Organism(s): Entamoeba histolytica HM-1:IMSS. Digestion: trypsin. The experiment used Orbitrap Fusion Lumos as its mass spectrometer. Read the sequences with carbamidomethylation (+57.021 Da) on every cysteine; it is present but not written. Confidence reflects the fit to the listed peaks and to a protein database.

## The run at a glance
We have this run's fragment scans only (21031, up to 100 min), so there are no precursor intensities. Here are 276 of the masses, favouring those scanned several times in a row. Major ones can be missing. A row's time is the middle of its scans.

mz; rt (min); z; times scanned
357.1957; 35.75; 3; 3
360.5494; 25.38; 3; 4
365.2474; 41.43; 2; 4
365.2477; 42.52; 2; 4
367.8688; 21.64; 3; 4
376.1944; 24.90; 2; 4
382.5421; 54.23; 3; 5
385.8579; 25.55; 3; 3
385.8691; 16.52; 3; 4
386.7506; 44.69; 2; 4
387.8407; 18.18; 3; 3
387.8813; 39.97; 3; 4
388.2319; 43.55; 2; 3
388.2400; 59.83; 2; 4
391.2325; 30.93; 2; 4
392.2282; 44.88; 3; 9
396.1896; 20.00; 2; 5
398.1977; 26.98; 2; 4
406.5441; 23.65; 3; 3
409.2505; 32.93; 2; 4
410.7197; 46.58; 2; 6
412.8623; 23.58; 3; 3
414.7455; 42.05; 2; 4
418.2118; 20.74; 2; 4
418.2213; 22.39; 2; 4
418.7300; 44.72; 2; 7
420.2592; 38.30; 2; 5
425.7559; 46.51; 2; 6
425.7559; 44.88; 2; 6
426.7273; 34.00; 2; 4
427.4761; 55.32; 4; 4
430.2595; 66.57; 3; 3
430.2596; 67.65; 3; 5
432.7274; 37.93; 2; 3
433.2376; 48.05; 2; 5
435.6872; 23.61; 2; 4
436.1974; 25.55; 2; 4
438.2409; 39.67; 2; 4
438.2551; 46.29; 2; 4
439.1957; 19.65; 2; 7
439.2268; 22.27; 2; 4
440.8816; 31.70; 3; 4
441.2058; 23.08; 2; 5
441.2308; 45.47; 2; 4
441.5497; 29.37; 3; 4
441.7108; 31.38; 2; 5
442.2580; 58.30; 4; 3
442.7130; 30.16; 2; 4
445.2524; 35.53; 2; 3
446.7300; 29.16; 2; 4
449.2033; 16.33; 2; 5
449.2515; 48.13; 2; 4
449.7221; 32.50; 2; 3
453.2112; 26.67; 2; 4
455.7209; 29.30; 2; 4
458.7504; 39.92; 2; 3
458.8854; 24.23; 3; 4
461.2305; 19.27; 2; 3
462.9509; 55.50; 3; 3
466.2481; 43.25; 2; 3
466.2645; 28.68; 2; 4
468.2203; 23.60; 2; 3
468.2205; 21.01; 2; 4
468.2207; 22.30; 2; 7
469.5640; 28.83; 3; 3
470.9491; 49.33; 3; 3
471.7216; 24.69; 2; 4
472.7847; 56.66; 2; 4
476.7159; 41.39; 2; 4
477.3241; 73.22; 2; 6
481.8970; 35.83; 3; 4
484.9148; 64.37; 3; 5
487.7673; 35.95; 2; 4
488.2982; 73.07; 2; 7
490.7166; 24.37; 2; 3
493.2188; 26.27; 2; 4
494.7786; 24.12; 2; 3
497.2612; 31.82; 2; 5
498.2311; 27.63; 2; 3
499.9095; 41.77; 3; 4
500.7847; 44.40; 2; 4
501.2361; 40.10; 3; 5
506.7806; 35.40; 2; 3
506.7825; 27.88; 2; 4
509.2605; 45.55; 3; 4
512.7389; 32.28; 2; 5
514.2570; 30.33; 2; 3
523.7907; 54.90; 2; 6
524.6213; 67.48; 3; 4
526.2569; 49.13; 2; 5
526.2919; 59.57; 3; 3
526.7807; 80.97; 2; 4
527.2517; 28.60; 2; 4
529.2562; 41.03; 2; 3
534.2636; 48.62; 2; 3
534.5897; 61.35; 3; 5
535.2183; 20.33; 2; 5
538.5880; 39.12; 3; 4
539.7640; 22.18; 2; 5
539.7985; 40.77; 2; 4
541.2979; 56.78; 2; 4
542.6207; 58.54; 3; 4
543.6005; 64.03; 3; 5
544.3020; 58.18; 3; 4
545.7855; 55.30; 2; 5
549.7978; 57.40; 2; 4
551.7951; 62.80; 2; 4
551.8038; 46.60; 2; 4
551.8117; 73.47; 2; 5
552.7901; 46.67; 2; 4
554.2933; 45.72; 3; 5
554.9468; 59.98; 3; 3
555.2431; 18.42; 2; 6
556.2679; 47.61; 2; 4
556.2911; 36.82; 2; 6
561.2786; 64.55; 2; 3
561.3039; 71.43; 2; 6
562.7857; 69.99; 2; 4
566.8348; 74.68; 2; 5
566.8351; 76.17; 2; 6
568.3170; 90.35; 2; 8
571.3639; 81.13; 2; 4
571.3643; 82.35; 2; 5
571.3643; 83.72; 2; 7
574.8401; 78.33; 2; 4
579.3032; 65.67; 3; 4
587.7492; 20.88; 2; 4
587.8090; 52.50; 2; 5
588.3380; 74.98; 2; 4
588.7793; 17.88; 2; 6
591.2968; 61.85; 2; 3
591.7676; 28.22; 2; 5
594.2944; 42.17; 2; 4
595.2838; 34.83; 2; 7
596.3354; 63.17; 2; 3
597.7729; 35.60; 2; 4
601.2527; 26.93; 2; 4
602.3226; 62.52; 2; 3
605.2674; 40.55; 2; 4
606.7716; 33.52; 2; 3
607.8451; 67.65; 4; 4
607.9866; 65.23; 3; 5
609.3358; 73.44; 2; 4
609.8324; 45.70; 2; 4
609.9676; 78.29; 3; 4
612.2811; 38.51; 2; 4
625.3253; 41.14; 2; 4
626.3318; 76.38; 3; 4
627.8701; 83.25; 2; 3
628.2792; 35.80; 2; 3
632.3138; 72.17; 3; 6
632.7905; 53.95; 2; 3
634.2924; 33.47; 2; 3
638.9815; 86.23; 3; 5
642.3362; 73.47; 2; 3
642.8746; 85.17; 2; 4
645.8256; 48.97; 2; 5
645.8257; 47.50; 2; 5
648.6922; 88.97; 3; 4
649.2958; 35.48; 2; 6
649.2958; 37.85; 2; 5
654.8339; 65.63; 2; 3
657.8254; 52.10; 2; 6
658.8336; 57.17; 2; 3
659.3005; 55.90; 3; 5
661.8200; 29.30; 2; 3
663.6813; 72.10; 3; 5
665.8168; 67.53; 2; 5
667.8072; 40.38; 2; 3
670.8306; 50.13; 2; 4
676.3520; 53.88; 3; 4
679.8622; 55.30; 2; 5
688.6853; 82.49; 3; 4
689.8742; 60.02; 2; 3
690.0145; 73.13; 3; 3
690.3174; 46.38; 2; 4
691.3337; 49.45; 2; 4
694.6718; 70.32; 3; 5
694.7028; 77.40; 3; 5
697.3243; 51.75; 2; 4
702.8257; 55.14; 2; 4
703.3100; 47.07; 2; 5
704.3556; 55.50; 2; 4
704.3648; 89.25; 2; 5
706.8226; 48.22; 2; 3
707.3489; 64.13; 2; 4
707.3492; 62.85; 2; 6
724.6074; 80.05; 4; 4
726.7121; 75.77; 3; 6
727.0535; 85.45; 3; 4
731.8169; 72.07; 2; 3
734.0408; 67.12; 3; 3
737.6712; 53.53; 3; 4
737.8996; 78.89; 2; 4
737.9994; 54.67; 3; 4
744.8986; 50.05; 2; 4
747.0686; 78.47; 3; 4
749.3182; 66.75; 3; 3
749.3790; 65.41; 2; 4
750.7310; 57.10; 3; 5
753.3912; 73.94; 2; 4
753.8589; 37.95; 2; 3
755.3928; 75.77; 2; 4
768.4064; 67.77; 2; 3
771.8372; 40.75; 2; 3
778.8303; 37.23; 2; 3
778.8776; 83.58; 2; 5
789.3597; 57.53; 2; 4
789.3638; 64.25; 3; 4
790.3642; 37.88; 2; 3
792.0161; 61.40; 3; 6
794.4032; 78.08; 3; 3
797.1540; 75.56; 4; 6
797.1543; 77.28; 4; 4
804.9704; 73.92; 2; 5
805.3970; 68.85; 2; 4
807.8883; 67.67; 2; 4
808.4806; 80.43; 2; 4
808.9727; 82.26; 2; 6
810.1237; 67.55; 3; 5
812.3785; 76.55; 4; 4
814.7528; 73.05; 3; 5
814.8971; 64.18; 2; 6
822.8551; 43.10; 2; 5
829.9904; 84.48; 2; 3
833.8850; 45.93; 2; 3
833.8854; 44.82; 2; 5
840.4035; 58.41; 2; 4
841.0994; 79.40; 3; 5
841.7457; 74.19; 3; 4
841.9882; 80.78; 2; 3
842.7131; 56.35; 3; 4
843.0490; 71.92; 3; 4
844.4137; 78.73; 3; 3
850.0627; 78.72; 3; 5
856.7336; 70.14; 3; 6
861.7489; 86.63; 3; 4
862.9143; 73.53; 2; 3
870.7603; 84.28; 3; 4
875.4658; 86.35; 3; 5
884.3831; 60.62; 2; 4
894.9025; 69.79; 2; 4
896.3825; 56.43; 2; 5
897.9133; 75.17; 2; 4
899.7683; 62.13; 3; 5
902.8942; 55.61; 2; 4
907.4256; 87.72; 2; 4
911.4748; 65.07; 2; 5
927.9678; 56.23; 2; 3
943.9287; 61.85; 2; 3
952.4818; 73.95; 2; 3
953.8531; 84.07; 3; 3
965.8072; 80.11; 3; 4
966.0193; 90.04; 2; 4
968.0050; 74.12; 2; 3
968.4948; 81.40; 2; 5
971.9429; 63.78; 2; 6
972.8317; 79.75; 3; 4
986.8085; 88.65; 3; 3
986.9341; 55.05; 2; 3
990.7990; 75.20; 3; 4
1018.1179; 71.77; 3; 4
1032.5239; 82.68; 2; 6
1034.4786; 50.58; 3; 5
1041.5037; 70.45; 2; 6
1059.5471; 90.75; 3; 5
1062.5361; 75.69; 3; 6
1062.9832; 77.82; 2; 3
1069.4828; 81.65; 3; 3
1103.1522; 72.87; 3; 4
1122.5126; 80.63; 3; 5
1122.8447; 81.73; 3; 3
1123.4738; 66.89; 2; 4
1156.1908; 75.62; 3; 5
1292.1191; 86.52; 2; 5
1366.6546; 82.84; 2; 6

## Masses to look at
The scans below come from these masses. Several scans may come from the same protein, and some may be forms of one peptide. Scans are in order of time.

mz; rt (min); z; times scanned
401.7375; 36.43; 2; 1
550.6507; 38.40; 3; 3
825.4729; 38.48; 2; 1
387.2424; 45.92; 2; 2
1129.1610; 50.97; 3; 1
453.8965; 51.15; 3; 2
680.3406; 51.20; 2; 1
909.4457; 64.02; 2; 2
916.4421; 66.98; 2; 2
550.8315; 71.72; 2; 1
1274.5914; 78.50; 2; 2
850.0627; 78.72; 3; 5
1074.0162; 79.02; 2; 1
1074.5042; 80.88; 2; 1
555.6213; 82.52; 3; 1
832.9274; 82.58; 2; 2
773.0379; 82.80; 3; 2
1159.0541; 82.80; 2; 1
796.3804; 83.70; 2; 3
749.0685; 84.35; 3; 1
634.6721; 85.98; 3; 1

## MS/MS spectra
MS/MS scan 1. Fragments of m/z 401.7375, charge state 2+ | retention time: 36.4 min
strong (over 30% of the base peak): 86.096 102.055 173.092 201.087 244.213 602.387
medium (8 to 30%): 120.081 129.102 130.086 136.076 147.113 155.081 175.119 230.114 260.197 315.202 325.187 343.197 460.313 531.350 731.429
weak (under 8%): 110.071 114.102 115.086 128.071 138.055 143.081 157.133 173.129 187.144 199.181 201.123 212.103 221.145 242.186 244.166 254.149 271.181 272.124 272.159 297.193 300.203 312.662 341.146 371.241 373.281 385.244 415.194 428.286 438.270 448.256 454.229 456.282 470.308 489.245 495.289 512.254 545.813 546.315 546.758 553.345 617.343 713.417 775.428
Ion assignments:
- imm(L/I), 86.096
- imm(E), 102.055
- int AA-CO, 115.086
- y1-H2O, 129.102
- y1-NH3, 130.086
- int AA, 143.081
- y1, 147.113
- a2, 173.092
- int SI-CO, 173.129
- b2, 201.087
- int SI, 201.123
- int AAS-H2O, 212.103
- int AAS, 230.114
- y2-H2O, 242.186
- int ASI-H2O, 254.149
- y2, 260.197
- b3, 272.124
- int ASI, 272.159
- int AASI, 343.197
- y3, 373.281
- int ASIL, 385.244
- y4, 460.313
- y5, 531.350
- y6, 602.387
- y7-H2O, 713.417
- y7, 731.429
Top hit: AEAASILK (confidence 99%)
From: Unconventional myosin IB (EHI_110810, C4LUC7)

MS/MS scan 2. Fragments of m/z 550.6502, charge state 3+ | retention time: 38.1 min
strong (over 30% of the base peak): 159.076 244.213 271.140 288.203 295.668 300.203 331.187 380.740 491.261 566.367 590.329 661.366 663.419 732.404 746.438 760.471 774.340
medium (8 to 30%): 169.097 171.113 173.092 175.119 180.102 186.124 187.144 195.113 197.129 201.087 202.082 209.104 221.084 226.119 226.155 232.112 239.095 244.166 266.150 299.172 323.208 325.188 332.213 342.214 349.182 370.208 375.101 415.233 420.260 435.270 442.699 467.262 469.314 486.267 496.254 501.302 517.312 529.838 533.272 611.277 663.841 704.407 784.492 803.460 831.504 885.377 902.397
Ion assignments:
- b2, 159.076
- y2-H2O, 226.155
- y2, 244.166
- int APP, 266.150
- int QVA, 299.172
- int PPK, 323.208
- int PQV, 325.188
- y6(2+), 332.213
- int QVAA, 370.208
- y7(2+), 380.740
- int PPPK, 420.260
- int PQVAA, 467.262
- y4, 469.314
- int PPAPQ, 491.261
- int PPPPK, 517.312
- y5, 566.367
- int PPAPQV, 590.329
- y6, 663.419
- y15(2+), 746.438
- y7, 760.471
- y8, 831.504
Top hit: SAPPAPQVAAPPPPKPK (confidence 99%)
From: Unconventional myosin IB (EHI_110810, C4LUC7)

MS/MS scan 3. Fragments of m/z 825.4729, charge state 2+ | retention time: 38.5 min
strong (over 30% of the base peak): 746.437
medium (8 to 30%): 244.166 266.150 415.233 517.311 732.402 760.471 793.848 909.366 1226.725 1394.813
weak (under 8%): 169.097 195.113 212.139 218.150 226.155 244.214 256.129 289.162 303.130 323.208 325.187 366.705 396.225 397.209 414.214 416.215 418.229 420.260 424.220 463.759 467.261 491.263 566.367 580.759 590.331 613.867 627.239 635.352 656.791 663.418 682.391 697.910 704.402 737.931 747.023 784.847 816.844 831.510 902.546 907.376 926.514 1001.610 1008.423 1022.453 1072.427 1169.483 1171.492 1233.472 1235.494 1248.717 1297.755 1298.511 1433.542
The same neutral mass as scan 2, in a different charge state and at about the same time. Shared peaks include scan 2's y2, y5, y6, y7, y8 and y15(2+).
Ion assignments:
- int AP, 169.097
- int PP, 195.113
- y2-H2O, 226.155
- y2, 244.166
- b3, 256.129
- int APP, 266.150
- int PPK, 323.208
- int PQV, 325.187
- a5, 396.225
- int PPPK, 420.260
- b5, 424.220
- int PQVAA, 467.261
- int PPAPQ, 491.263
- int PPPPK, 517.311
- y5, 566.367
- int PPAPQV, 590.331
- y12(2+), 613.867
- y6, 663.418
- y14(2+), 697.910
- y15-NH3(2+), 737.931
- y15(2+), 746.437
- y7, 760.471
- y8, 831.510
- y9, 902.546
- y10, 1001.610
- y12, 1226.725
- y13, 1297.755
- y14, 1394.813
Top hit: SAPPAPQVAAPPPPKPK (confidence 99%)
From: Unconventional myosin IB (EHI_110810, C4LUC7)

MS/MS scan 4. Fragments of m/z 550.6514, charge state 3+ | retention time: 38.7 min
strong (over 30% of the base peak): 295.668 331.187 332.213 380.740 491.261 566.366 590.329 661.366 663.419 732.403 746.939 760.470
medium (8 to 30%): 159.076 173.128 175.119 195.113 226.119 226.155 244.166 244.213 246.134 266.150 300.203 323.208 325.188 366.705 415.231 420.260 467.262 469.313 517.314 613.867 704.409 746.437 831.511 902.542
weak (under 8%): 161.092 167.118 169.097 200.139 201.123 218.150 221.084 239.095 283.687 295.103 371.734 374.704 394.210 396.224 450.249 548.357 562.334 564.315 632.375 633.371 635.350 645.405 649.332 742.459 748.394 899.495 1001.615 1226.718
The same neutral mass as scan 3, in a different charge state and at about the same time. The peaks in common include scan 3's y6, y7, y8, y9, y10, y12, y12(2+) and y15(2+).
Ion assignments:
- b2, 159.076
- int PP-CO, 167.118
- int AP, 169.097
- int PP, 195.113
- int PQ, 226.119
- y2-H2O, 226.155
- y2, 244.166
- int APP, 266.150
- y5(2+), 283.687
- int PPK, 323.208
- int PQV, 325.188
- y6(2+), 332.213
- y7(2+), 380.740
- int PAPQ, 394.210
- int APQV, 396.224
- int PPPK, 420.260
- int PQVAA, 467.262
- y4, 469.313
- int PPAPQ, 491.261
- int PPPPK, 517.314
- int PAPQVA, 564.315
- y5, 566.366
- int PPAPQV, 590.329
- y12(2+), 613.867
- b7, 649.332
- y6, 663.419
- y15(2+), 746.437
- y15(2+) 13C, 746.939
- b8, 748.394
- y7, 760.470
- y8, 831.511
- y9, 902.542
- y10, 1001.615
- y12, 1226.718
Top hit: SAPPAPQVAAPPPPKPK (confidence 99%)
From: Unconventional myosin IB (EHI_110810, C4LUC7)

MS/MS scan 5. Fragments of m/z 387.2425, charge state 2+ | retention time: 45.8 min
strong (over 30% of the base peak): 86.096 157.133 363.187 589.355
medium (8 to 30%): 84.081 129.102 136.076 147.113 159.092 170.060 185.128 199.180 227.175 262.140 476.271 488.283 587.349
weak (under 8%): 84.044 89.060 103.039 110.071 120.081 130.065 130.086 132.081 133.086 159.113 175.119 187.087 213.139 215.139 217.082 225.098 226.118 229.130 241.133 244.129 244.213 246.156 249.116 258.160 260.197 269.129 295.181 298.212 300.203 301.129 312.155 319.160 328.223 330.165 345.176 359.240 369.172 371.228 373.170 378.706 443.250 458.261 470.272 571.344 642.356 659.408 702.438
Ion assignments:
- imm(K-NH3), 84.081
- imm(L/I), 86.096
- y1-H2O, 129.102
- y1-NH3, 130.086
- y1, 147.113
- a2, 157.133
- b2, 185.128
- int LL-CO, 199.180
- int LT, 215.139
- int TD, 217.082
- int LL, 227.175
- y2-H2O, 244.129
- y2, 262.140
- y5(2+), 295.181
- b3, 298.212
- int LTD-H2O, 312.155
- int LLT, 328.223
- int LTD, 330.165
- y3-H2O, 345.176
- y3, 363.187
- int LLTD, 443.250
- y4-H2O, 458.261
- y4, 476.271
- y5-H2O, 571.344
- y5, 589.355
- y6, 702.438
Top hit: ALLLTDK (confidence 99%)
From: Unconventional myosin IB (EHI_110810, C4LUC7)

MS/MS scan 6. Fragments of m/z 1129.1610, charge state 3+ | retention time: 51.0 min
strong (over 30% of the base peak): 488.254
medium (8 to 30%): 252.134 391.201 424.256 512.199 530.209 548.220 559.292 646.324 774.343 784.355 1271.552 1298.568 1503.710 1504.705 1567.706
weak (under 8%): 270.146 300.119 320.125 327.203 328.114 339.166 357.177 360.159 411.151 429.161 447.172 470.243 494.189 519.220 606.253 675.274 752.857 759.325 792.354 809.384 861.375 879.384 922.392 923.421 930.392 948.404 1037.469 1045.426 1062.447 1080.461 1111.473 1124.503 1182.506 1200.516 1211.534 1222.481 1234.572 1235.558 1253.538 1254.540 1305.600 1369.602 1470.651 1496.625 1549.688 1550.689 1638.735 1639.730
Ion assignments:
- int APT-H2O, 252.134
- int APT, 270.146
- y3-CH4SO, 327.203
- b3-H2O, 328.114
- int TTPG, 357.177
- y3, 391.201
- y4-CH4SO, 424.256
- b4-H2O, 429.161
- b4, 447.172
- y4-H2O, 470.243
- y4, 488.254
- int PGSYN, 519.220
- b5-H2O, 530.209
- b5, 548.220
- y5, 559.292
- int PGSYNS, 606.253
- y6, 646.324
- y15(2+), 784.355
- y7-NH3, 792.354
- y7, 809.384
- y8, 923.421
- y9, 1037.469
- y10, 1124.503
- y11, 1211.534
- b12-H2O, 1222.481
- y12-CH4SO, 1234.572
- y12, 1298.568
- y13-CH4SO, 1305.600
- y13, 1369.602
- y14, 1470.651
- y15-CH4SO, 1503.710
- y15-CH4SO 13C, 1504.705
- y15-H2O, 1549.688
- y15-NH3, 1550.689
- y15, 1567.706
- y16, 1638.735
- y16 13C, 1639.730
Top hit: ETDTTPGSYNSSVSSYAAPTASSSNNYSAPPM[Oxidation]K (confidence 99%)
From: Unconventional myosin IB (EHI_110810, C4LUC7)

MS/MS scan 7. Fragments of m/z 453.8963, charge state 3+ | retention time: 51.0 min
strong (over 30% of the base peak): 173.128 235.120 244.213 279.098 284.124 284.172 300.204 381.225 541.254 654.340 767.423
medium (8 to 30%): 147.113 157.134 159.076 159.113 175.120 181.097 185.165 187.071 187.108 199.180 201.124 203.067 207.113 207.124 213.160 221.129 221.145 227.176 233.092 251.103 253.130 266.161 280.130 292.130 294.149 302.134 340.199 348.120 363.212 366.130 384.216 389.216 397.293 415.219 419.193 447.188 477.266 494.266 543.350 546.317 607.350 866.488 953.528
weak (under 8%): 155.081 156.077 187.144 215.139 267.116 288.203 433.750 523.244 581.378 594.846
Ion assignments:
- y1, 147.113
- y2-H2O, 266.161
- int DSV-H2O, 284.124
- y2, 284.172
- b3, 292.130
- int DSV, 302.134
- int YDS-H2O, 348.120
- y3-H2O, 363.212
- int YDS, 366.130
- y3, 381.225
- y6(2+), 384.216
- int DSVL, 415.219
- y7(2+), 433.750
- y8(2+), 477.266
- y4-H2O, 523.244
- y4, 541.254
- y5, 654.340
- y6, 767.423
- y7, 866.488
- y8, 953.528
Top hit: GAYDSVLLCPHK (confidence 99%)
From: Unconventional myosin IB (EHI_110810, C4LUC7)

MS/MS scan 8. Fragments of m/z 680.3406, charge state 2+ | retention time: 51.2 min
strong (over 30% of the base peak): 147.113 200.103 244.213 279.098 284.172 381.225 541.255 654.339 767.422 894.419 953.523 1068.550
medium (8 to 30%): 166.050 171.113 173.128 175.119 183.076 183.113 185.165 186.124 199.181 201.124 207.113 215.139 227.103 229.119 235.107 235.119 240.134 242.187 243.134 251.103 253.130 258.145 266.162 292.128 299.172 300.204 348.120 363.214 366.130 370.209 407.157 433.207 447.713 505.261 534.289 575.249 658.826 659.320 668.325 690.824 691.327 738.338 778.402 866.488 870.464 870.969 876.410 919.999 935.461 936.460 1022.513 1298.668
The same neutral mass as scan 7, at another charge and at about the same time. Recurring here: that scan's y1, y2, y3, y4, y5, y6, y7 and y8.
Ion assignments:
- y1, 147.113
- y2-H2O, 266.162
- y2, 284.172
- b3, 292.128
- int YDS-H2O, 348.120
- y3-H2O, 363.214
- int YDS, 366.130
- y3, 381.225
- b4, 407.157
- y4, 541.255
- b6-H2O, 575.249
- y5, 654.339
- y6, 767.422
- y7, 866.488
- y8, 953.523
- y9, 1068.550
Top hit: GAYDSVLLCPHK (confidence 99%)
From: Unconventional myosin IB (EHI_110810, C4LUC7)
Likely interfering peptide: AQVALKEYLKPEYTQEK (3+), giving b2 200.103, b3 299.172, b4 370.209, y4 505.261, y5 668.325, y7 894.419, y8 1022.513, y10 1298.668

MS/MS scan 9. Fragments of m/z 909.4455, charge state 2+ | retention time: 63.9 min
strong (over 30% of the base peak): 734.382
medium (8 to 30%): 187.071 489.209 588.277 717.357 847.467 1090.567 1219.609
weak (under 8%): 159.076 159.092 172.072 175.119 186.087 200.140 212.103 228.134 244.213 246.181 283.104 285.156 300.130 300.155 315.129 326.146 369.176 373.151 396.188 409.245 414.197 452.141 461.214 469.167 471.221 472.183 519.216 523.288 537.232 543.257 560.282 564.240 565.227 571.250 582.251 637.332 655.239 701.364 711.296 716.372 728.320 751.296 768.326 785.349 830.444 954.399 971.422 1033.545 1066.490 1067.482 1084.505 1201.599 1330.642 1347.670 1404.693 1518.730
Ion assignments:
- a2, 159.076
- imm(W), 159.092
- int NG, 172.072
- int GQ, 186.087
- b2, 187.071
- int LN-CO, 200.140
- int PN, 212.103
- int LN, 228.134
- y2, 246.181
- int LNG, 285.156
- int NGQ, 300.130
- b3, 300.155
- int GQE, 315.129
- int PNN, 326.146
- int EGW, 373.151
- b4-H2O, 396.188
- y3, 409.245
- b4, 414.197
- b5, 471.221
- int PNNY, 489.209
- y4, 523.288
- b6-NH3, 582.251
- int PNNYV, 588.277
- y5, 637.332
- b7-NH3, 711.296
- y6-NH3, 717.357
- b7, 728.320
- y6, 734.382
- b8, 785.349
- y7-NH3, 830.444
- y7, 847.467
- b9-NH3, 954.399
- b9, 971.422
- y8, 1033.545
- b10-H2O, 1066.490
- b10-NH3, 1067.482
- b10, 1084.505
- y9, 1090.567
- y10-H2O, 1201.599
- y10, 1219.609
- y11-NH3, 1330.642
- y11, 1347.670
- y12, 1404.693
- y13, 1518.730
Top hit: GELNGQEGWIPNNYVK (confidence 99%)
From: Unconventional myosin IB (EHI_110810, C4LUC7)

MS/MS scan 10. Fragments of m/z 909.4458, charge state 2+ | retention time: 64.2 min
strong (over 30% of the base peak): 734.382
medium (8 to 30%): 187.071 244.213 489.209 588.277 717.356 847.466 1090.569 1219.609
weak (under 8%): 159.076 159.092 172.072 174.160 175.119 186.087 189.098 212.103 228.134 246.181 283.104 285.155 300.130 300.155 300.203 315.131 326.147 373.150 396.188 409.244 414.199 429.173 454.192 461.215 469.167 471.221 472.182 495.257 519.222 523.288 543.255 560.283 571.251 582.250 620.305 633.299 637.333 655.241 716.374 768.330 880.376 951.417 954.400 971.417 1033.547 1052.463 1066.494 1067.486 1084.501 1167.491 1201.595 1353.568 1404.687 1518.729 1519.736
Same precursor as scan 9 and at about the same time. The peaks in common include scan 9's y5, y6, y7, y8, y9, y10, y12 and y13.
Ion assignments:
- a2, 159.076
- imm(W), 159.092
- int NG, 172.072
- int GQ, 186.087
- b2, 187.071
- int PN, 212.103
- int LN, 228.134
- y2, 246.181
- int LNG, 285.155
- int NGQ, 300.130
- b3, 300.155
- int GQE, 315.131
- int PNN, 326.147
- int EGW, 373.150
- b4-H2O, 396.188
- y3, 409.244
- b4, 414.199
- int NGQE, 429.173
- b5-NH3, 454.192
- b5, 471.221
- int PNNY, 489.209
- y4, 523.288
- b6-NH3, 582.250
- int PNNYV, 588.277
- y5-NH3, 620.305
- y5, 637.333
- y6-NH3, 717.356
- y6, 734.382
- y7, 847.466
- b9-NH3, 954.400
- b9, 971.417
- y8, 1033.547
- b10-H2O, 1066.494
- b10-NH3, 1067.486
- b10, 1084.501
- y9, 1090.569
- y10-H2O, 1201.595
- y10, 1219.609
- y12, 1404.687
- y13, 1518.729
- y13 13C, 1519.736
Top hit: GELNGQEGWIPNNYVK (confidence 99%)
From: Unconventional myosin IB (EHI_110810, C4LUC7)

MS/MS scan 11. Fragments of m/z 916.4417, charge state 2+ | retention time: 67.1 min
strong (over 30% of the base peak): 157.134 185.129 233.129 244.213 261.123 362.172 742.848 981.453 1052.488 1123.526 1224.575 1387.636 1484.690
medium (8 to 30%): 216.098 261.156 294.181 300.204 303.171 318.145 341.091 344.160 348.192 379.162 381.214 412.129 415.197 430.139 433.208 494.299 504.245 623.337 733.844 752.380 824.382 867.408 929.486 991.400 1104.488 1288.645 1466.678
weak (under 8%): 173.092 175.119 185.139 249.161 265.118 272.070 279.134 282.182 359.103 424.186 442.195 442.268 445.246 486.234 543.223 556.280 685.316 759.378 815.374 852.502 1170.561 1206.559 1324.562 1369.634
Ion assignments:
- a2, 157.134
- int TA, 173.092
- b2, 185.129
- int YP-CO, 233.129
- int YP, 261.123
- int YT, 265.118
- y2, 294.181
- int PYT-H2O, 344.160
- b3, 348.192
- int PYT, 362.172
- y3, 381.214
- int YPY, 424.186
- int PYTA, 433.208
- b4, 445.246
- y4, 494.299
- int PYTAA, 504.245
- y5, 623.337
- y12-H2O(2+), 685.316
- y13-H2O(2+), 733.844
- y13(2+), 742.848
- y6, 752.380
- y14-H2O(2+), 815.374
- y14(2+), 824.382
- y7, 867.408
- y8, 981.453
- y9, 1052.488
- y10, 1123.526
- y11-H2O, 1206.559
- y11, 1224.575
- y12-H2O, 1369.634
- y12, 1387.636
- y13-H2O, 1466.678
- y13, 1484.690
Top hit: ALYPYTAANDEELSFK (confidence 99%)
From: Unconventional myosin IB (EHI_110810, C4LUC7)

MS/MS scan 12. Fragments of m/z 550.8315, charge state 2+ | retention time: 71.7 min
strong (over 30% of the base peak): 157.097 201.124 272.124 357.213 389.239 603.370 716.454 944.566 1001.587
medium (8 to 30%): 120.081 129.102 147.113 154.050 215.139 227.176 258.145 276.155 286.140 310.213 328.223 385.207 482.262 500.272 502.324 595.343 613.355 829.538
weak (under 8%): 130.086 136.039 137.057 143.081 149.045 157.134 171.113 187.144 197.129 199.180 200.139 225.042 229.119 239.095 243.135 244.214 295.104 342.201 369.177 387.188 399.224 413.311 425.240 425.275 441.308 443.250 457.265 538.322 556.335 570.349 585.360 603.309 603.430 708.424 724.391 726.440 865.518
Ion assignments:
- a2, 129.102
- y1-NH3, 130.086
- y1, 147.113
- b2, 157.097
- int IT-CO, 187.144
- int IT-H2O, 197.129
- int II-CO, 199.180
- int DI-CO, 201.124
- int IT, 215.139
- int II, 227.176
- int DI, 229.119
- int LE, 243.135
- y2-H2O, 258.145
- b3, 272.124
- y2, 276.155
- int GDI, 286.140
- int IIT-H2O, 310.213
- int IIT, 328.223
- int DII, 342.201
- a4, 357.213
- b4, 385.207
- y3, 389.239
- int GDII, 399.224
- int IITI, 441.308
- int DIIT, 443.250
- int TILE, 457.265
- y4, 502.324
- y5-H2O, 585.360
- y5, 603.370
- y6, 716.454
- y7, 829.538
- y8, 944.566
- y9, 1001.587
Top hit: VGDIITILEK (confidence 99%)
From: Unconventional myosin IB (EHI_110810, C4LUC7)

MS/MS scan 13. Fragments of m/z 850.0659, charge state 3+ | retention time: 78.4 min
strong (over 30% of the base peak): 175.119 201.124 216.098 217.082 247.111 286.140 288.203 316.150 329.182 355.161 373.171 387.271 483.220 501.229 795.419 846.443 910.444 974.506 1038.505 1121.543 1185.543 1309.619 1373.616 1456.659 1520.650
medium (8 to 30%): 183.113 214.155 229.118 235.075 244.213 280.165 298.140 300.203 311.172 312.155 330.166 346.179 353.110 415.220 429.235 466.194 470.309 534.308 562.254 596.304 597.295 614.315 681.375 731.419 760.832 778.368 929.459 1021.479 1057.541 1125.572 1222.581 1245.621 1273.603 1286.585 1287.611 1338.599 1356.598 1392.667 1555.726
Ion assignments:
- y1, 175.119
- int LS-H2O, 183.113
- int LS, 201.124
- int SQ, 216.098
- int SE, 217.082
- int DL, 229.118
- int M[Oxidation]V, 247.111
- b3, 286.140
- y2, 288.203
- int DLS-H2O, 298.140
- int LSQ-H2O, 311.172
- int ISE-H2O, 312.155
- int DLS, 316.150
- int LSQ, 329.182
- int ISE, 330.166
- b4-H2O, 355.161
- b4, 373.171
- y3, 387.271
- int SEVV, 415.220
- int ISEV, 429.235
- y4-CH4SO, 470.309
- b5-H2O, 483.220
- b5, 501.229
- y4, 534.308
- b6-H2O, 596.304
- b6, 614.315
- y5, 681.375
- y6-CH4SO, 731.419
- y12(2+), 760.832
- y6, 795.419
- y7-CH4SO, 846.443
- y7, 910.444
- b9, 929.459
- y8-CH4SO, 974.506
- y8-NH3, 1021.479
- y8, 1038.505
- y12-CH4SO, 1456.659
- y12, 1520.650
- y13-CH4SO, 1555.726
Top hit: GDLSQISEVVMSTM[Dioxidation]QDNFM[Oxidation]VIR (confidence 90%)
From: Unconventional myosin IB (EHI_110810, C4LUC7)

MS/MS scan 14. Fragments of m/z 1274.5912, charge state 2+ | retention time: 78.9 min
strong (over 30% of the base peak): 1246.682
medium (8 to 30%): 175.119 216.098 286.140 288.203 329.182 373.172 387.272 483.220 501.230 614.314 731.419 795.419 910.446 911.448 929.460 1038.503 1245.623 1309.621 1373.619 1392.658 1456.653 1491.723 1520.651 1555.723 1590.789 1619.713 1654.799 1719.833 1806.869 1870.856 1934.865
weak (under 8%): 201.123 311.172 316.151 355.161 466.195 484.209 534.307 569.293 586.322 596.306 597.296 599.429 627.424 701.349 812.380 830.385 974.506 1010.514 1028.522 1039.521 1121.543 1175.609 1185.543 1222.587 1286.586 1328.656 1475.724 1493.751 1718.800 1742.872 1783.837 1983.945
The same neutral mass as scan 13, at another charge and at about the same time. The peaks in common include that scan's y1, y2, y3, y4, y6, y7, y8 and y12.
Ion assignments:
- y1, 175.119
- b3, 286.140
- y2, 288.203
- int LSQ-H2O, 311.172
- int DLS, 316.151
- int LSQ, 329.182
- b4-H2O, 355.161
- b4, 373.172
- y3, 387.272
- b5-H2O, 483.220
- b5, 501.230
- y4, 534.307
- a6, 586.322
- b6-H2O, 596.306
- b6, 614.314
- b7, 701.349
- y6-CH4SO, 731.419
- y6, 795.419
- b8-H2O, 812.380
- b8, 830.385
- y7, 910.446
- b9-H2O, 911.448
- b9, 929.460
- y8-CH4SO, 974.506
- b10-H2O, 1010.514
- b10, 1028.522
- y8, 1038.503
- y12-CH4SO, 1456.653
- y12, 1520.651
- y13-CH4SO, 1555.723
- y13, 1619.713
- y14-CH4SO, 1654.799
- y14, 1718.800
- y15-CH4SO, 1783.837
- y16-CH4SO, 1870.856
- y16, 1934.865
- y17-CH4SO, 1983.945
Top hit: GDLSQISEVVMSTM[Dioxidation]QDNFM[Oxidation]VIR (confidence 70%); or GDLSQISEVVM[Dioxidation]STMQDNFM[Oxidation]VIR (confidence 20%)
The site of the modification is ambiguous.
From: Unconventional myosin IB (EHI_110810, C4LUC7)

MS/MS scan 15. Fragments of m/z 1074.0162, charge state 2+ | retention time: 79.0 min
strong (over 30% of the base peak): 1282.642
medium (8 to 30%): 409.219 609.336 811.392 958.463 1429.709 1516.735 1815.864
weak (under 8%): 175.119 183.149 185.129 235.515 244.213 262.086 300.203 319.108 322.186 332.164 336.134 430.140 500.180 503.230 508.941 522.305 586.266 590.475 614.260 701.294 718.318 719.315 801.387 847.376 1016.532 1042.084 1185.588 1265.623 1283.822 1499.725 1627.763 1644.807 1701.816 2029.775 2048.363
Ion assignments:
- y1, 175.119
- b2, 185.129
- int M[Oxidation]N, 262.086
- int M[Oxidation]NG, 319.108
- y2, 322.186
- b3, 332.164
- y3, 409.219
- b5, 503.230
- y4, 522.305
- y5, 609.336
- b6-NH3, 614.260
- b7-NH3, 701.294
- b7, 718.318
- b8-CH4SO, 801.387
- y7, 811.392
- b8-H2O, 847.376
- y8, 958.463
- y10, 1185.588
- y11-NH3, 1265.623
- y11, 1282.642
- y12, 1429.709
- y13-NH3, 1499.725
- y13, 1516.735
- y14-NH3, 1627.763
- y14, 1644.807
- y15, 1701.816
- y16, 1815.864
Top hit: ALM[Oxidation]NGQSFPINFSDSISFR (confidence 99%)
From: Unconventional myosin IB (EHI_110810, C4LUC7)

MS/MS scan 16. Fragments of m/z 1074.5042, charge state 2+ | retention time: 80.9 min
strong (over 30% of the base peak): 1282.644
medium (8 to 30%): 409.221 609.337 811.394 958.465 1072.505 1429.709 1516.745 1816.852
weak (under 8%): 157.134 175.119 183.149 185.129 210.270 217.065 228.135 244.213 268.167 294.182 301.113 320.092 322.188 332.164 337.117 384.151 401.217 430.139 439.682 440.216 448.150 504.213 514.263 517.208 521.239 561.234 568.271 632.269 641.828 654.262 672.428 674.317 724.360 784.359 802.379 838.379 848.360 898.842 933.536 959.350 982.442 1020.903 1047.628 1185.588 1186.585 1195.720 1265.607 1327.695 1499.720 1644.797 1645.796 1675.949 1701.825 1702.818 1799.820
Relative to scan 15, the neutral mass is about 0.98 Da heavier. Recurring here: scan 15's y7, y8, y10, y11, y12, y13, y14 and y15. Moved by the same mass: scan 15's b5 to 504.213, y16 to 1816.852.
Ion assignments:
- a2, 157.134
- y1, 175.119
- b2, 185.129
- int IN, 228.135
- b3-CH4SO, 268.167
- int N[Deamidated]GQ, 301.113
- int M[Oxidation]N[Deamidated]G, 320.092
- y2, 322.188
- b3, 332.164
- y3, 409.221
- b5-CH4SO, 440.216
- int M[Oxidation]N[Deamidated]GQ, 448.150
- b5, 504.213
- b6-CH4SO, 568.271
- y5, 609.337
- b6, 632.269
- y11(2+), 641.828
- int PINFSD, 674.317
- y6, 724.360
- b8-CH4SO, 802.379
- y7, 811.394
- b8-H2O, 848.360
- y8, 958.465
- y17(2+), 982.442
- y9, 1072.505
- y10, 1185.588
- y10 13C, 1186.585
- y11-NH3, 1265.607
- y11, 1282.644
- y12, 1429.709
- y13-NH3, 1499.720
- y13, 1516.745
- y14, 1644.797
- y14 13C, 1645.796
- y15, 1701.825
- y15 13C, 1702.818
- y16-NH3, 1799.820
- y16, 1816.852
Top hit: ALM[Oxidation]N[Deamidated]GQSFPINFSDSISFR (confidence 98%)
From: Unconventional myosin IB (EHI_110810, C4LUC7)

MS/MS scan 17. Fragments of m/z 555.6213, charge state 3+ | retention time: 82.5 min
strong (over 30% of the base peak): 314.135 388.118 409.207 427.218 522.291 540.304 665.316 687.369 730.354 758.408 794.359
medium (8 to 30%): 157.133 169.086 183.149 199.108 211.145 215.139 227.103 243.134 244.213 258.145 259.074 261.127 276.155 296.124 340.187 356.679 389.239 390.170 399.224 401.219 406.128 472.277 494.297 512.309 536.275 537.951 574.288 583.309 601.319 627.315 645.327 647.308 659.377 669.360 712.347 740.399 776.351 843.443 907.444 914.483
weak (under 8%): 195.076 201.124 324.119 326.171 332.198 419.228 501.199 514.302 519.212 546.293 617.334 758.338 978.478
Ion assignments:
- a2, 183.149
- int PE-CO, 199.108
- int SI, 201.124
- b2, 211.145
- int IE-CO, 215.139
- int PE, 227.103
- int IE, 243.134
- y2-H2O, 258.145
- int M[Oxidation]L, 261.127
- y2, 276.155
- int PES-H2O, 296.124
- int PES, 314.135
- int IFA, 332.198
- b3, 340.187
- int EEM[Oxidation]-H2O, 388.118
- y3, 389.239
- int EM[Oxidation]L, 390.170
- a4, 399.224
- int EEM[Oxidation], 406.128
- b4-H2O, 409.207
- int SIFA, 419.228
- b4, 427.218
- y4-CH4SO, 472.277
- a5, 512.309
- int IEEM[Oxidation], 519.212
- b5-H2O, 522.291
- y4, 536.275
- b5, 540.304
- int PESIF, 574.288
- y5-CH4SO, 601.319
- int PESIFA, 645.327
- y5-H2O, 647.308
- a6, 659.377
- y5, 665.316
- b6-H2O, 669.360
- b6, 687.369
- b7-H2O, 740.399
- b7, 758.408
- y6-H2O, 776.351
- y6, 794.359
- y7-CH4SO, 843.443
- y7, 907.444
- y8-CH4SO, 914.483
- y8, 978.478
Top hit: LPESIFAIEEM[Oxidation]LEK (confidence 99%)
From: Unconventional myosin IB (EHI_110810, C4LUC7)

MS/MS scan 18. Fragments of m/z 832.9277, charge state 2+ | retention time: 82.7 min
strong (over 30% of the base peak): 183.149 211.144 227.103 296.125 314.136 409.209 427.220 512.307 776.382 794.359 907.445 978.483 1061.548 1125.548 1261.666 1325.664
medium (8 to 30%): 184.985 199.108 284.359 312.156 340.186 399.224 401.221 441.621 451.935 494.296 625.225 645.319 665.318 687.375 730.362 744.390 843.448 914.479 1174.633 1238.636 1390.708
The same neutral mass as scan 17, in a different charge state and at about the same time. The peaks in common include scan 17's b2, b3, b4, b6, y5, y6, y7 and y8.
Ion assignments:
- a2, 183.149
- int PE-CO, 199.108
- b2, 211.144
- int PE, 227.103
- int PES-H2O, 296.125
- int PES, 314.136
- b3, 340.186
- a4, 399.224
- b4-H2O, 409.209
- b4, 427.220
- y5, 665.318
- b6, 687.375
- y6-CH4SO, 730.362
- y13-CH4SO(2+), 744.390
- y13(2+), 776.382
- y6, 794.359
- y7-CH4SO, 843.448
- y7, 907.445
- y8-CH4SO, 914.479
- y8, 978.483
- y9-CH4SO, 1061.548
- y9, 1125.548
- y10-CH4SO, 1174.633
- y10, 1238.636
- y11-CH4SO, 1261.666
- y11, 1325.664
- y12-CH4SO, 1390.708
Top hit: LPESIFAIEEM[Oxidation]LEK (confidence 99%)
From: Unconventional myosin IB (EHI_110810, C4LUC7)

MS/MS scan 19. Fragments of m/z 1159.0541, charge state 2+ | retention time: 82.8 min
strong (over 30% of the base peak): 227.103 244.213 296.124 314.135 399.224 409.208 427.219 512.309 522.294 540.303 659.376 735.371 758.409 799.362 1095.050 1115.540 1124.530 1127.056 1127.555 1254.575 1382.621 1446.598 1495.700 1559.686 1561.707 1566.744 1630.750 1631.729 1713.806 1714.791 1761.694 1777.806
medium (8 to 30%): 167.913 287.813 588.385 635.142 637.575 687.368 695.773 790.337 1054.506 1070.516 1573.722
Compared with scan 17, the neutral mass is about 652.25 Da heavier. Recurring here: scan 17's b4, b5, b6 and b7. Shifted by that mass: scan 17's y6 to 1446.598 (y11 here), y7 to 1559.686 (y12 here), y8 to 1630.750 (y13 here).
Ion assignments:
- int PES-H2O, 296.124
- int PES, 314.135
- a4, 399.224
- y3, 409.208
- b4, 427.219
- a5, 512.309
- b5-H2O, 522.294
- b5, 540.303
- a6, 659.376
- b6, 687.368
- y6-CH4SO, 735.371
- b7, 758.409
- y6, 799.362
- y9-CH4SO, 1124.530
- p-CH4SO(2+), 1127.056
- p-CH4SO(2+) 13C, 1127.555
- y11-CH4SO, 1382.621
- y11, 1446.598
- y12-CH4SO, 1495.700
- y12, 1559.686
- y13-CH4SO, 1566.744
- y13, 1630.750
- y14-CH4SO, 1713.806
- y14, 1777.806
Top hit: LPESIFAIEEM[Oxidation]LEKM[Oxidation]DFDK (confidence 90%)
From: Unconventional myosin IB (EHI_110810, C4LUC7)

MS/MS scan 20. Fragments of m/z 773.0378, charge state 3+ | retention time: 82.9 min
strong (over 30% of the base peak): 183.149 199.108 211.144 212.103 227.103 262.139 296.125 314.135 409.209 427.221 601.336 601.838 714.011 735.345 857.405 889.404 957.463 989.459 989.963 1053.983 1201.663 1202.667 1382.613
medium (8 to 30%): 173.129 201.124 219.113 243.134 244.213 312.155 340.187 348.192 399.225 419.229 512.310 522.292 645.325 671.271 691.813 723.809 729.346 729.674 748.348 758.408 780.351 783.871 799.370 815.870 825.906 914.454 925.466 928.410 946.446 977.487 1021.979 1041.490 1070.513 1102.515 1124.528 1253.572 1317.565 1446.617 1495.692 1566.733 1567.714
The same neutral mass as scan 19, at another charge and at about the same time. Shared peaks include that scan's b4, b7, y3, y6 and y11.
Ion assignments:
- a2, 183.149
- b2, 211.144
- y2, 262.139
- int PES-H2O, 296.125
- int PES, 314.135
- b3, 340.187
- int SIF, 348.192
- a4, 399.225
- y3, 409.209
- int SIFA, 419.229
- b4, 427.221
- b5-H2O, 522.292
- int PESIFA, 645.325
- y5, 671.271
- y11-CH4SO(2+), 691.813
- y11(2+), 723.809
- y18(3+), 735.345
- y12-CH4SO(2+), 748.348
- b7, 758.408
- y12(2+), 780.351
- y13-CH4SO(2+), 783.871
- y6, 799.370
- y13(2+), 815.870
- y14-CH4SO(2+), 857.405
- y14(2+), 889.404
- y7, 928.410
- b16-NH3(2+), 946.446
- y16-CH4SO(2+), 957.463
- y16(2+), 989.459
- y16(2+) 13C, 989.963
- y17-CH4SO(2+), 1021.979
- y8, 1041.490
- y17(2+), 1053.983
- y18-CH4SO(2+), 1070.513
- y18(2+), 1102.515
- y9-CH4SO, 1124.528
- y10-CH4SO, 1253.572
- y10, 1317.565
- y11-CH4SO, 1382.613
- y11, 1446.617
- y12-CH4SO, 1495.692
- y13-CH4SO, 1566.733
Top hit: LPESIFAIEEM[Oxidation]LEKM[Oxidation]DFDK (confidence 99%)
From: Unconventional myosin IB (EHI_110810, C4LUC7)

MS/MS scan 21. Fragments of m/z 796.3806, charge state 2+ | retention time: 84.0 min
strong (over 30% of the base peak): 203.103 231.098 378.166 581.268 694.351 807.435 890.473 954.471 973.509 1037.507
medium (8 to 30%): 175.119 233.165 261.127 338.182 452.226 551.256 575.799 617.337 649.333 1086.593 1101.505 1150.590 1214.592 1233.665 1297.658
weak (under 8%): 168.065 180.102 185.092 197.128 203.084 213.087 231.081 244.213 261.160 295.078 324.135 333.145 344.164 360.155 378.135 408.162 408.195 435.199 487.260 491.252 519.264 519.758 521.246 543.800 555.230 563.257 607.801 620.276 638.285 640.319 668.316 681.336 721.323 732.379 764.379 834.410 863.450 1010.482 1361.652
Ion assignments:
- y1, 175.119
- a2, 203.103
- b2-H2O, 213.087
- b2, 231.098
- int FL-CO, 233.165
- int LM[Oxidation], 261.127
- int FL, 261.160
- int M[Oxidation]M[Oxidation], 295.078
- y2, 338.182
- b3-H2O, 360.155
- b3, 378.166
- int LM[Oxidation]M[Oxidation], 408.162
- int FLM[Oxidation], 408.195
- y3-NH3, 435.199
- y3, 452.226
- b4, 491.252
- int LM[Oxidation]M[Oxidation]L, 521.246
- y8(2+), 551.256
- int FLM[Oxidation]M[Oxidation], 555.230
- y4-H2O, 563.257
- y9-CH4SO(2+), 575.799
- y4, 581.268
- y9(2+), 607.801
- b5-H2O, 620.276
- b5, 638.285
- y10-CH4SO(2+), 649.333
- y10(2+), 681.336
- y5, 694.351
- b6-CH4SO, 721.323
- p-CH4SO(2+), 764.379
- y6, 807.435
- b7-CH4SO, 834.410
- y7-CH4SO, 890.473
- y7, 954.471
- y8-CH4SO, 1037.507
- y8, 1101.505
- y9-CH4SO, 1150.590
- y9, 1214.592
- y10-CH4SO, 1297.658
- y10, 1361.652
Top hit: TEFLM[Oxidation]M[Oxidation]LLENYR (confidence 99%)
From: Unconventional myosin IB (EHI_110810, C4LUC7)

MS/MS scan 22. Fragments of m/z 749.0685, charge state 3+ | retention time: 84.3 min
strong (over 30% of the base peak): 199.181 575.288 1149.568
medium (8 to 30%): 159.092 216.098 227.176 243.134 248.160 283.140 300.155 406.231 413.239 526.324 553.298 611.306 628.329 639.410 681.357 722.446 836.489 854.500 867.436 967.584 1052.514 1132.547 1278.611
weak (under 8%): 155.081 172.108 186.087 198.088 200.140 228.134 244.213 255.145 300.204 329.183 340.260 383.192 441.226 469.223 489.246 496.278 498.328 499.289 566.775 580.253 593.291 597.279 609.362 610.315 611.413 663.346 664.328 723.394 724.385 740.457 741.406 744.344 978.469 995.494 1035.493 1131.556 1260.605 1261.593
Ion assignments:
- int PG, 155.081
- imm(W), 159.092
- int GQ, 186.087
- int TN-H2O, 198.088
- a2, 199.181
- int NI-CO, 200.140
- int TN, 216.098
- b2, 227.176
- int NI, 228.134
- int LE, 243.134
- y2, 248.160
- int PGQ, 283.140
- int LEG, 300.155
- int LTN, 329.183
- b3, 340.260
- y4, 406.231
- int ILEG, 413.239
- int PGQW, 469.223
- y8-H2O(2+), 489.246
- a5, 498.328
- b5, 526.324
- y5, 553.298
- y10-NH3(2+), 566.775
- y10(2+), 575.288
- int PGQWQ, 597.279
- a6, 611.413
- b6, 639.410
- y6-H2O, 663.346
- y6-NH3, 664.328
- y6, 681.357
- b7-H2O, 722.446
- b7, 740.457
- int PGQWQF, 744.344
- b8-H2O, 836.489
- b8, 854.500
- y7, 867.436
- b9, 967.584
- y8-NH3, 978.469
- y8, 995.494
- y9-NH3, 1035.493
- y9, 1052.514
- y10-H2O, 1131.556
- y10-NH3, 1132.547
- y10, 1149.568
- y11-H2O, 1260.605
- y11-NH3, 1261.593
- y11, 1278.611
Top hit: LILEGLTNIEPGQWQFGTTK (confidence 99%)
From: Unconventional myosin IB (EHI_110810, C4LUC7)

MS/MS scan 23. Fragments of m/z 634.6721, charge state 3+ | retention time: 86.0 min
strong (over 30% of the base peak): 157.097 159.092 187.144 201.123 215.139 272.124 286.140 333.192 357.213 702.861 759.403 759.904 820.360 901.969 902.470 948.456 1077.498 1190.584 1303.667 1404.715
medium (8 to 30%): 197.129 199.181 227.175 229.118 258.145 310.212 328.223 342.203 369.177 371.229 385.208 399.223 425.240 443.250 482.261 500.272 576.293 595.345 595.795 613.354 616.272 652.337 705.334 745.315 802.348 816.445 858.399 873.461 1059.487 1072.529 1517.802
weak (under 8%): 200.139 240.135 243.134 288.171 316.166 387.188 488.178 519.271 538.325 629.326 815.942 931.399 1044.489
Compared with scan 12, the neutral mass is about 801.35 Da heavier. Recurring here: that scan's b2, b3 and b4. Moved by the same mass: scan 12's y1 to 948.456 (y7 here), y2 to 1077.498 (y8 here), y3 to 1190.584 (y9 here), y4 to 1303.667 (y10 here), y5 to 1404.715 (y11 here).
Ion assignments:
- b2, 157.097
- imm(W), 159.092
- int IT-CO, 187.144
- int IT-H2O, 197.129
- int II-CO, 199.181
- int DI-CO, 201.123
- int IT, 215.139
- int II, 227.175
- int DI, 229.118
- int EK-H2O, 240.135
- int LE, 243.134
- int EK, 258.145
- b3, 272.124
- int GDI, 286.140
- int IIT-H2O, 310.212
- y2-NH3, 316.166
- int IIT, 328.223
- y2, 333.192
- int DII, 342.203
- a4, 357.213
- int LEK, 371.229
- b4, 385.208
- int GDII, 399.223
- int DIIT, 443.250
- int DEGW, 488.178
- y3, 519.271
- y4, 576.293
- y9(2+), 595.795
- y10(2+), 652.337
- y11(2+), 702.861
- y5, 705.334
- y12(2+), 759.403
- y12(2+) 13C, 759.904
- y6-H2O, 802.348
- y13(2+), 815.942
- y13(2+) 13C, 816.445
- y6, 820.360
- y14(2+), 873.461
- y15(2+), 901.969
- y15(2+) 13C, 902.470
- y7, 948.456
- y8-H2O, 1059.487
- y8, 1077.498
- y9, 1190.584
- y10, 1303.667
- y11, 1404.715
- y12, 1517.802
Top hit: VGDIITILEKDEGWWK (confidence 99%)
From: Unconventional myosin IB (EHI_110810, C4LUC7)

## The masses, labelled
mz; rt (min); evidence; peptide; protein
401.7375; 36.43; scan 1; AEAASILK; Unconventional myosin IB (C4LUC7)
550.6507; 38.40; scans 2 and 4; SAPPAPQVAAPPPPKPK; Unconventional myosin IB (C4LUC7)
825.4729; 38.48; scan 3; SAPPAPQVAAPPPPKPK; Unconventional myosin IB (C4LUC7)
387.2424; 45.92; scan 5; ALLLTDK; Unconventional myosin IB (C4LUC7)
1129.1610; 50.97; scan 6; ETDTTPGSYNSSVSSYAAPTASSSNNYSAPPM[Oxidation]K; Unconventional myosin IB (C4LUC7)
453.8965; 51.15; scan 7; GAYDSVLLCPHK; Unconventional myosin IB (C4LUC7)
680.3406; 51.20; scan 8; GAYDSVLLCPHK; Unconventional myosin IB (C4LUC7)
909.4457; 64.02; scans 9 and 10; GELNGQEGWIPNNYVK; Unconventional myosin IB (C4LUC7)
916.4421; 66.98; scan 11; ALYPYTAANDEELSFK; Unconventional myosin IB (C4LUC7)
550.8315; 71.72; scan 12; VGDIITILEK; Unconventional myosin IB (C4LUC7)
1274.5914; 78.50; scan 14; GDLSQISEVVMSTM[Dioxidation]QDNFM[Oxidation]VIR (site uncertain); Unconventional myosin IB (C4LUC7)
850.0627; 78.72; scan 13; GDLSQISEVVMSTM[Dioxidation]QDNFM[Oxidation]VIR; Unconventional myosin IB (C4LUC7)
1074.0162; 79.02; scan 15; ALM[Oxidation]NGQSFPINFSDSISFR; Unconventional myosin IB (C4LUC7)
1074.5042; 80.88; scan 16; ALM[Oxidation]N[Deamidated]GQSFPINFSDSISFR; Unconventional myosin IB (C4LUC7)
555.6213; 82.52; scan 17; LPESIFAIEEM[Oxidation]LEK; Unconventional myosin IB (C4LUC7)
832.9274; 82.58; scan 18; LPESIFAIEEM[Oxidation]LEK; Unconventional myosin IB (C4LUC7)
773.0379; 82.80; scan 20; LPESIFAIEEM[Oxidation]LEKM[Oxidation]DFDK; Unconventional myosin IB (C4LUC7)
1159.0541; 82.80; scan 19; LPESIFAIEEM[Oxidation]LEKM[Oxidation]DFDK; Unconventional myosin IB (C4LUC7)
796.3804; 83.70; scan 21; TEFLM[Oxidation]M[Oxidation]LLENYR; Unconventional myosin IB (C4LUC7)
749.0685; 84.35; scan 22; LILEGLTNIEPGQWQFGTTK; Unconventional myosin IB (C4LUC7)
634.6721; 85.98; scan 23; VGDIITILEKDEGWWK; Unconventional myosin IB (C4LUC7)

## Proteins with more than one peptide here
- Scans 1, 2, 3, 4, 5, 6, 7, 8, 9, 10, 11, 12, 13, 14, 15, 16, 17, 18, 19, 20, 21, 22 and 23: 15 peptides of Unconventional myosin IB (EHI_110810, C4LUC7). These scans cover residues 677-696, 701-719, 741-748, 809-815, 837-858, 861-903, 945-994 and 1000-1047 of its 1049 residues.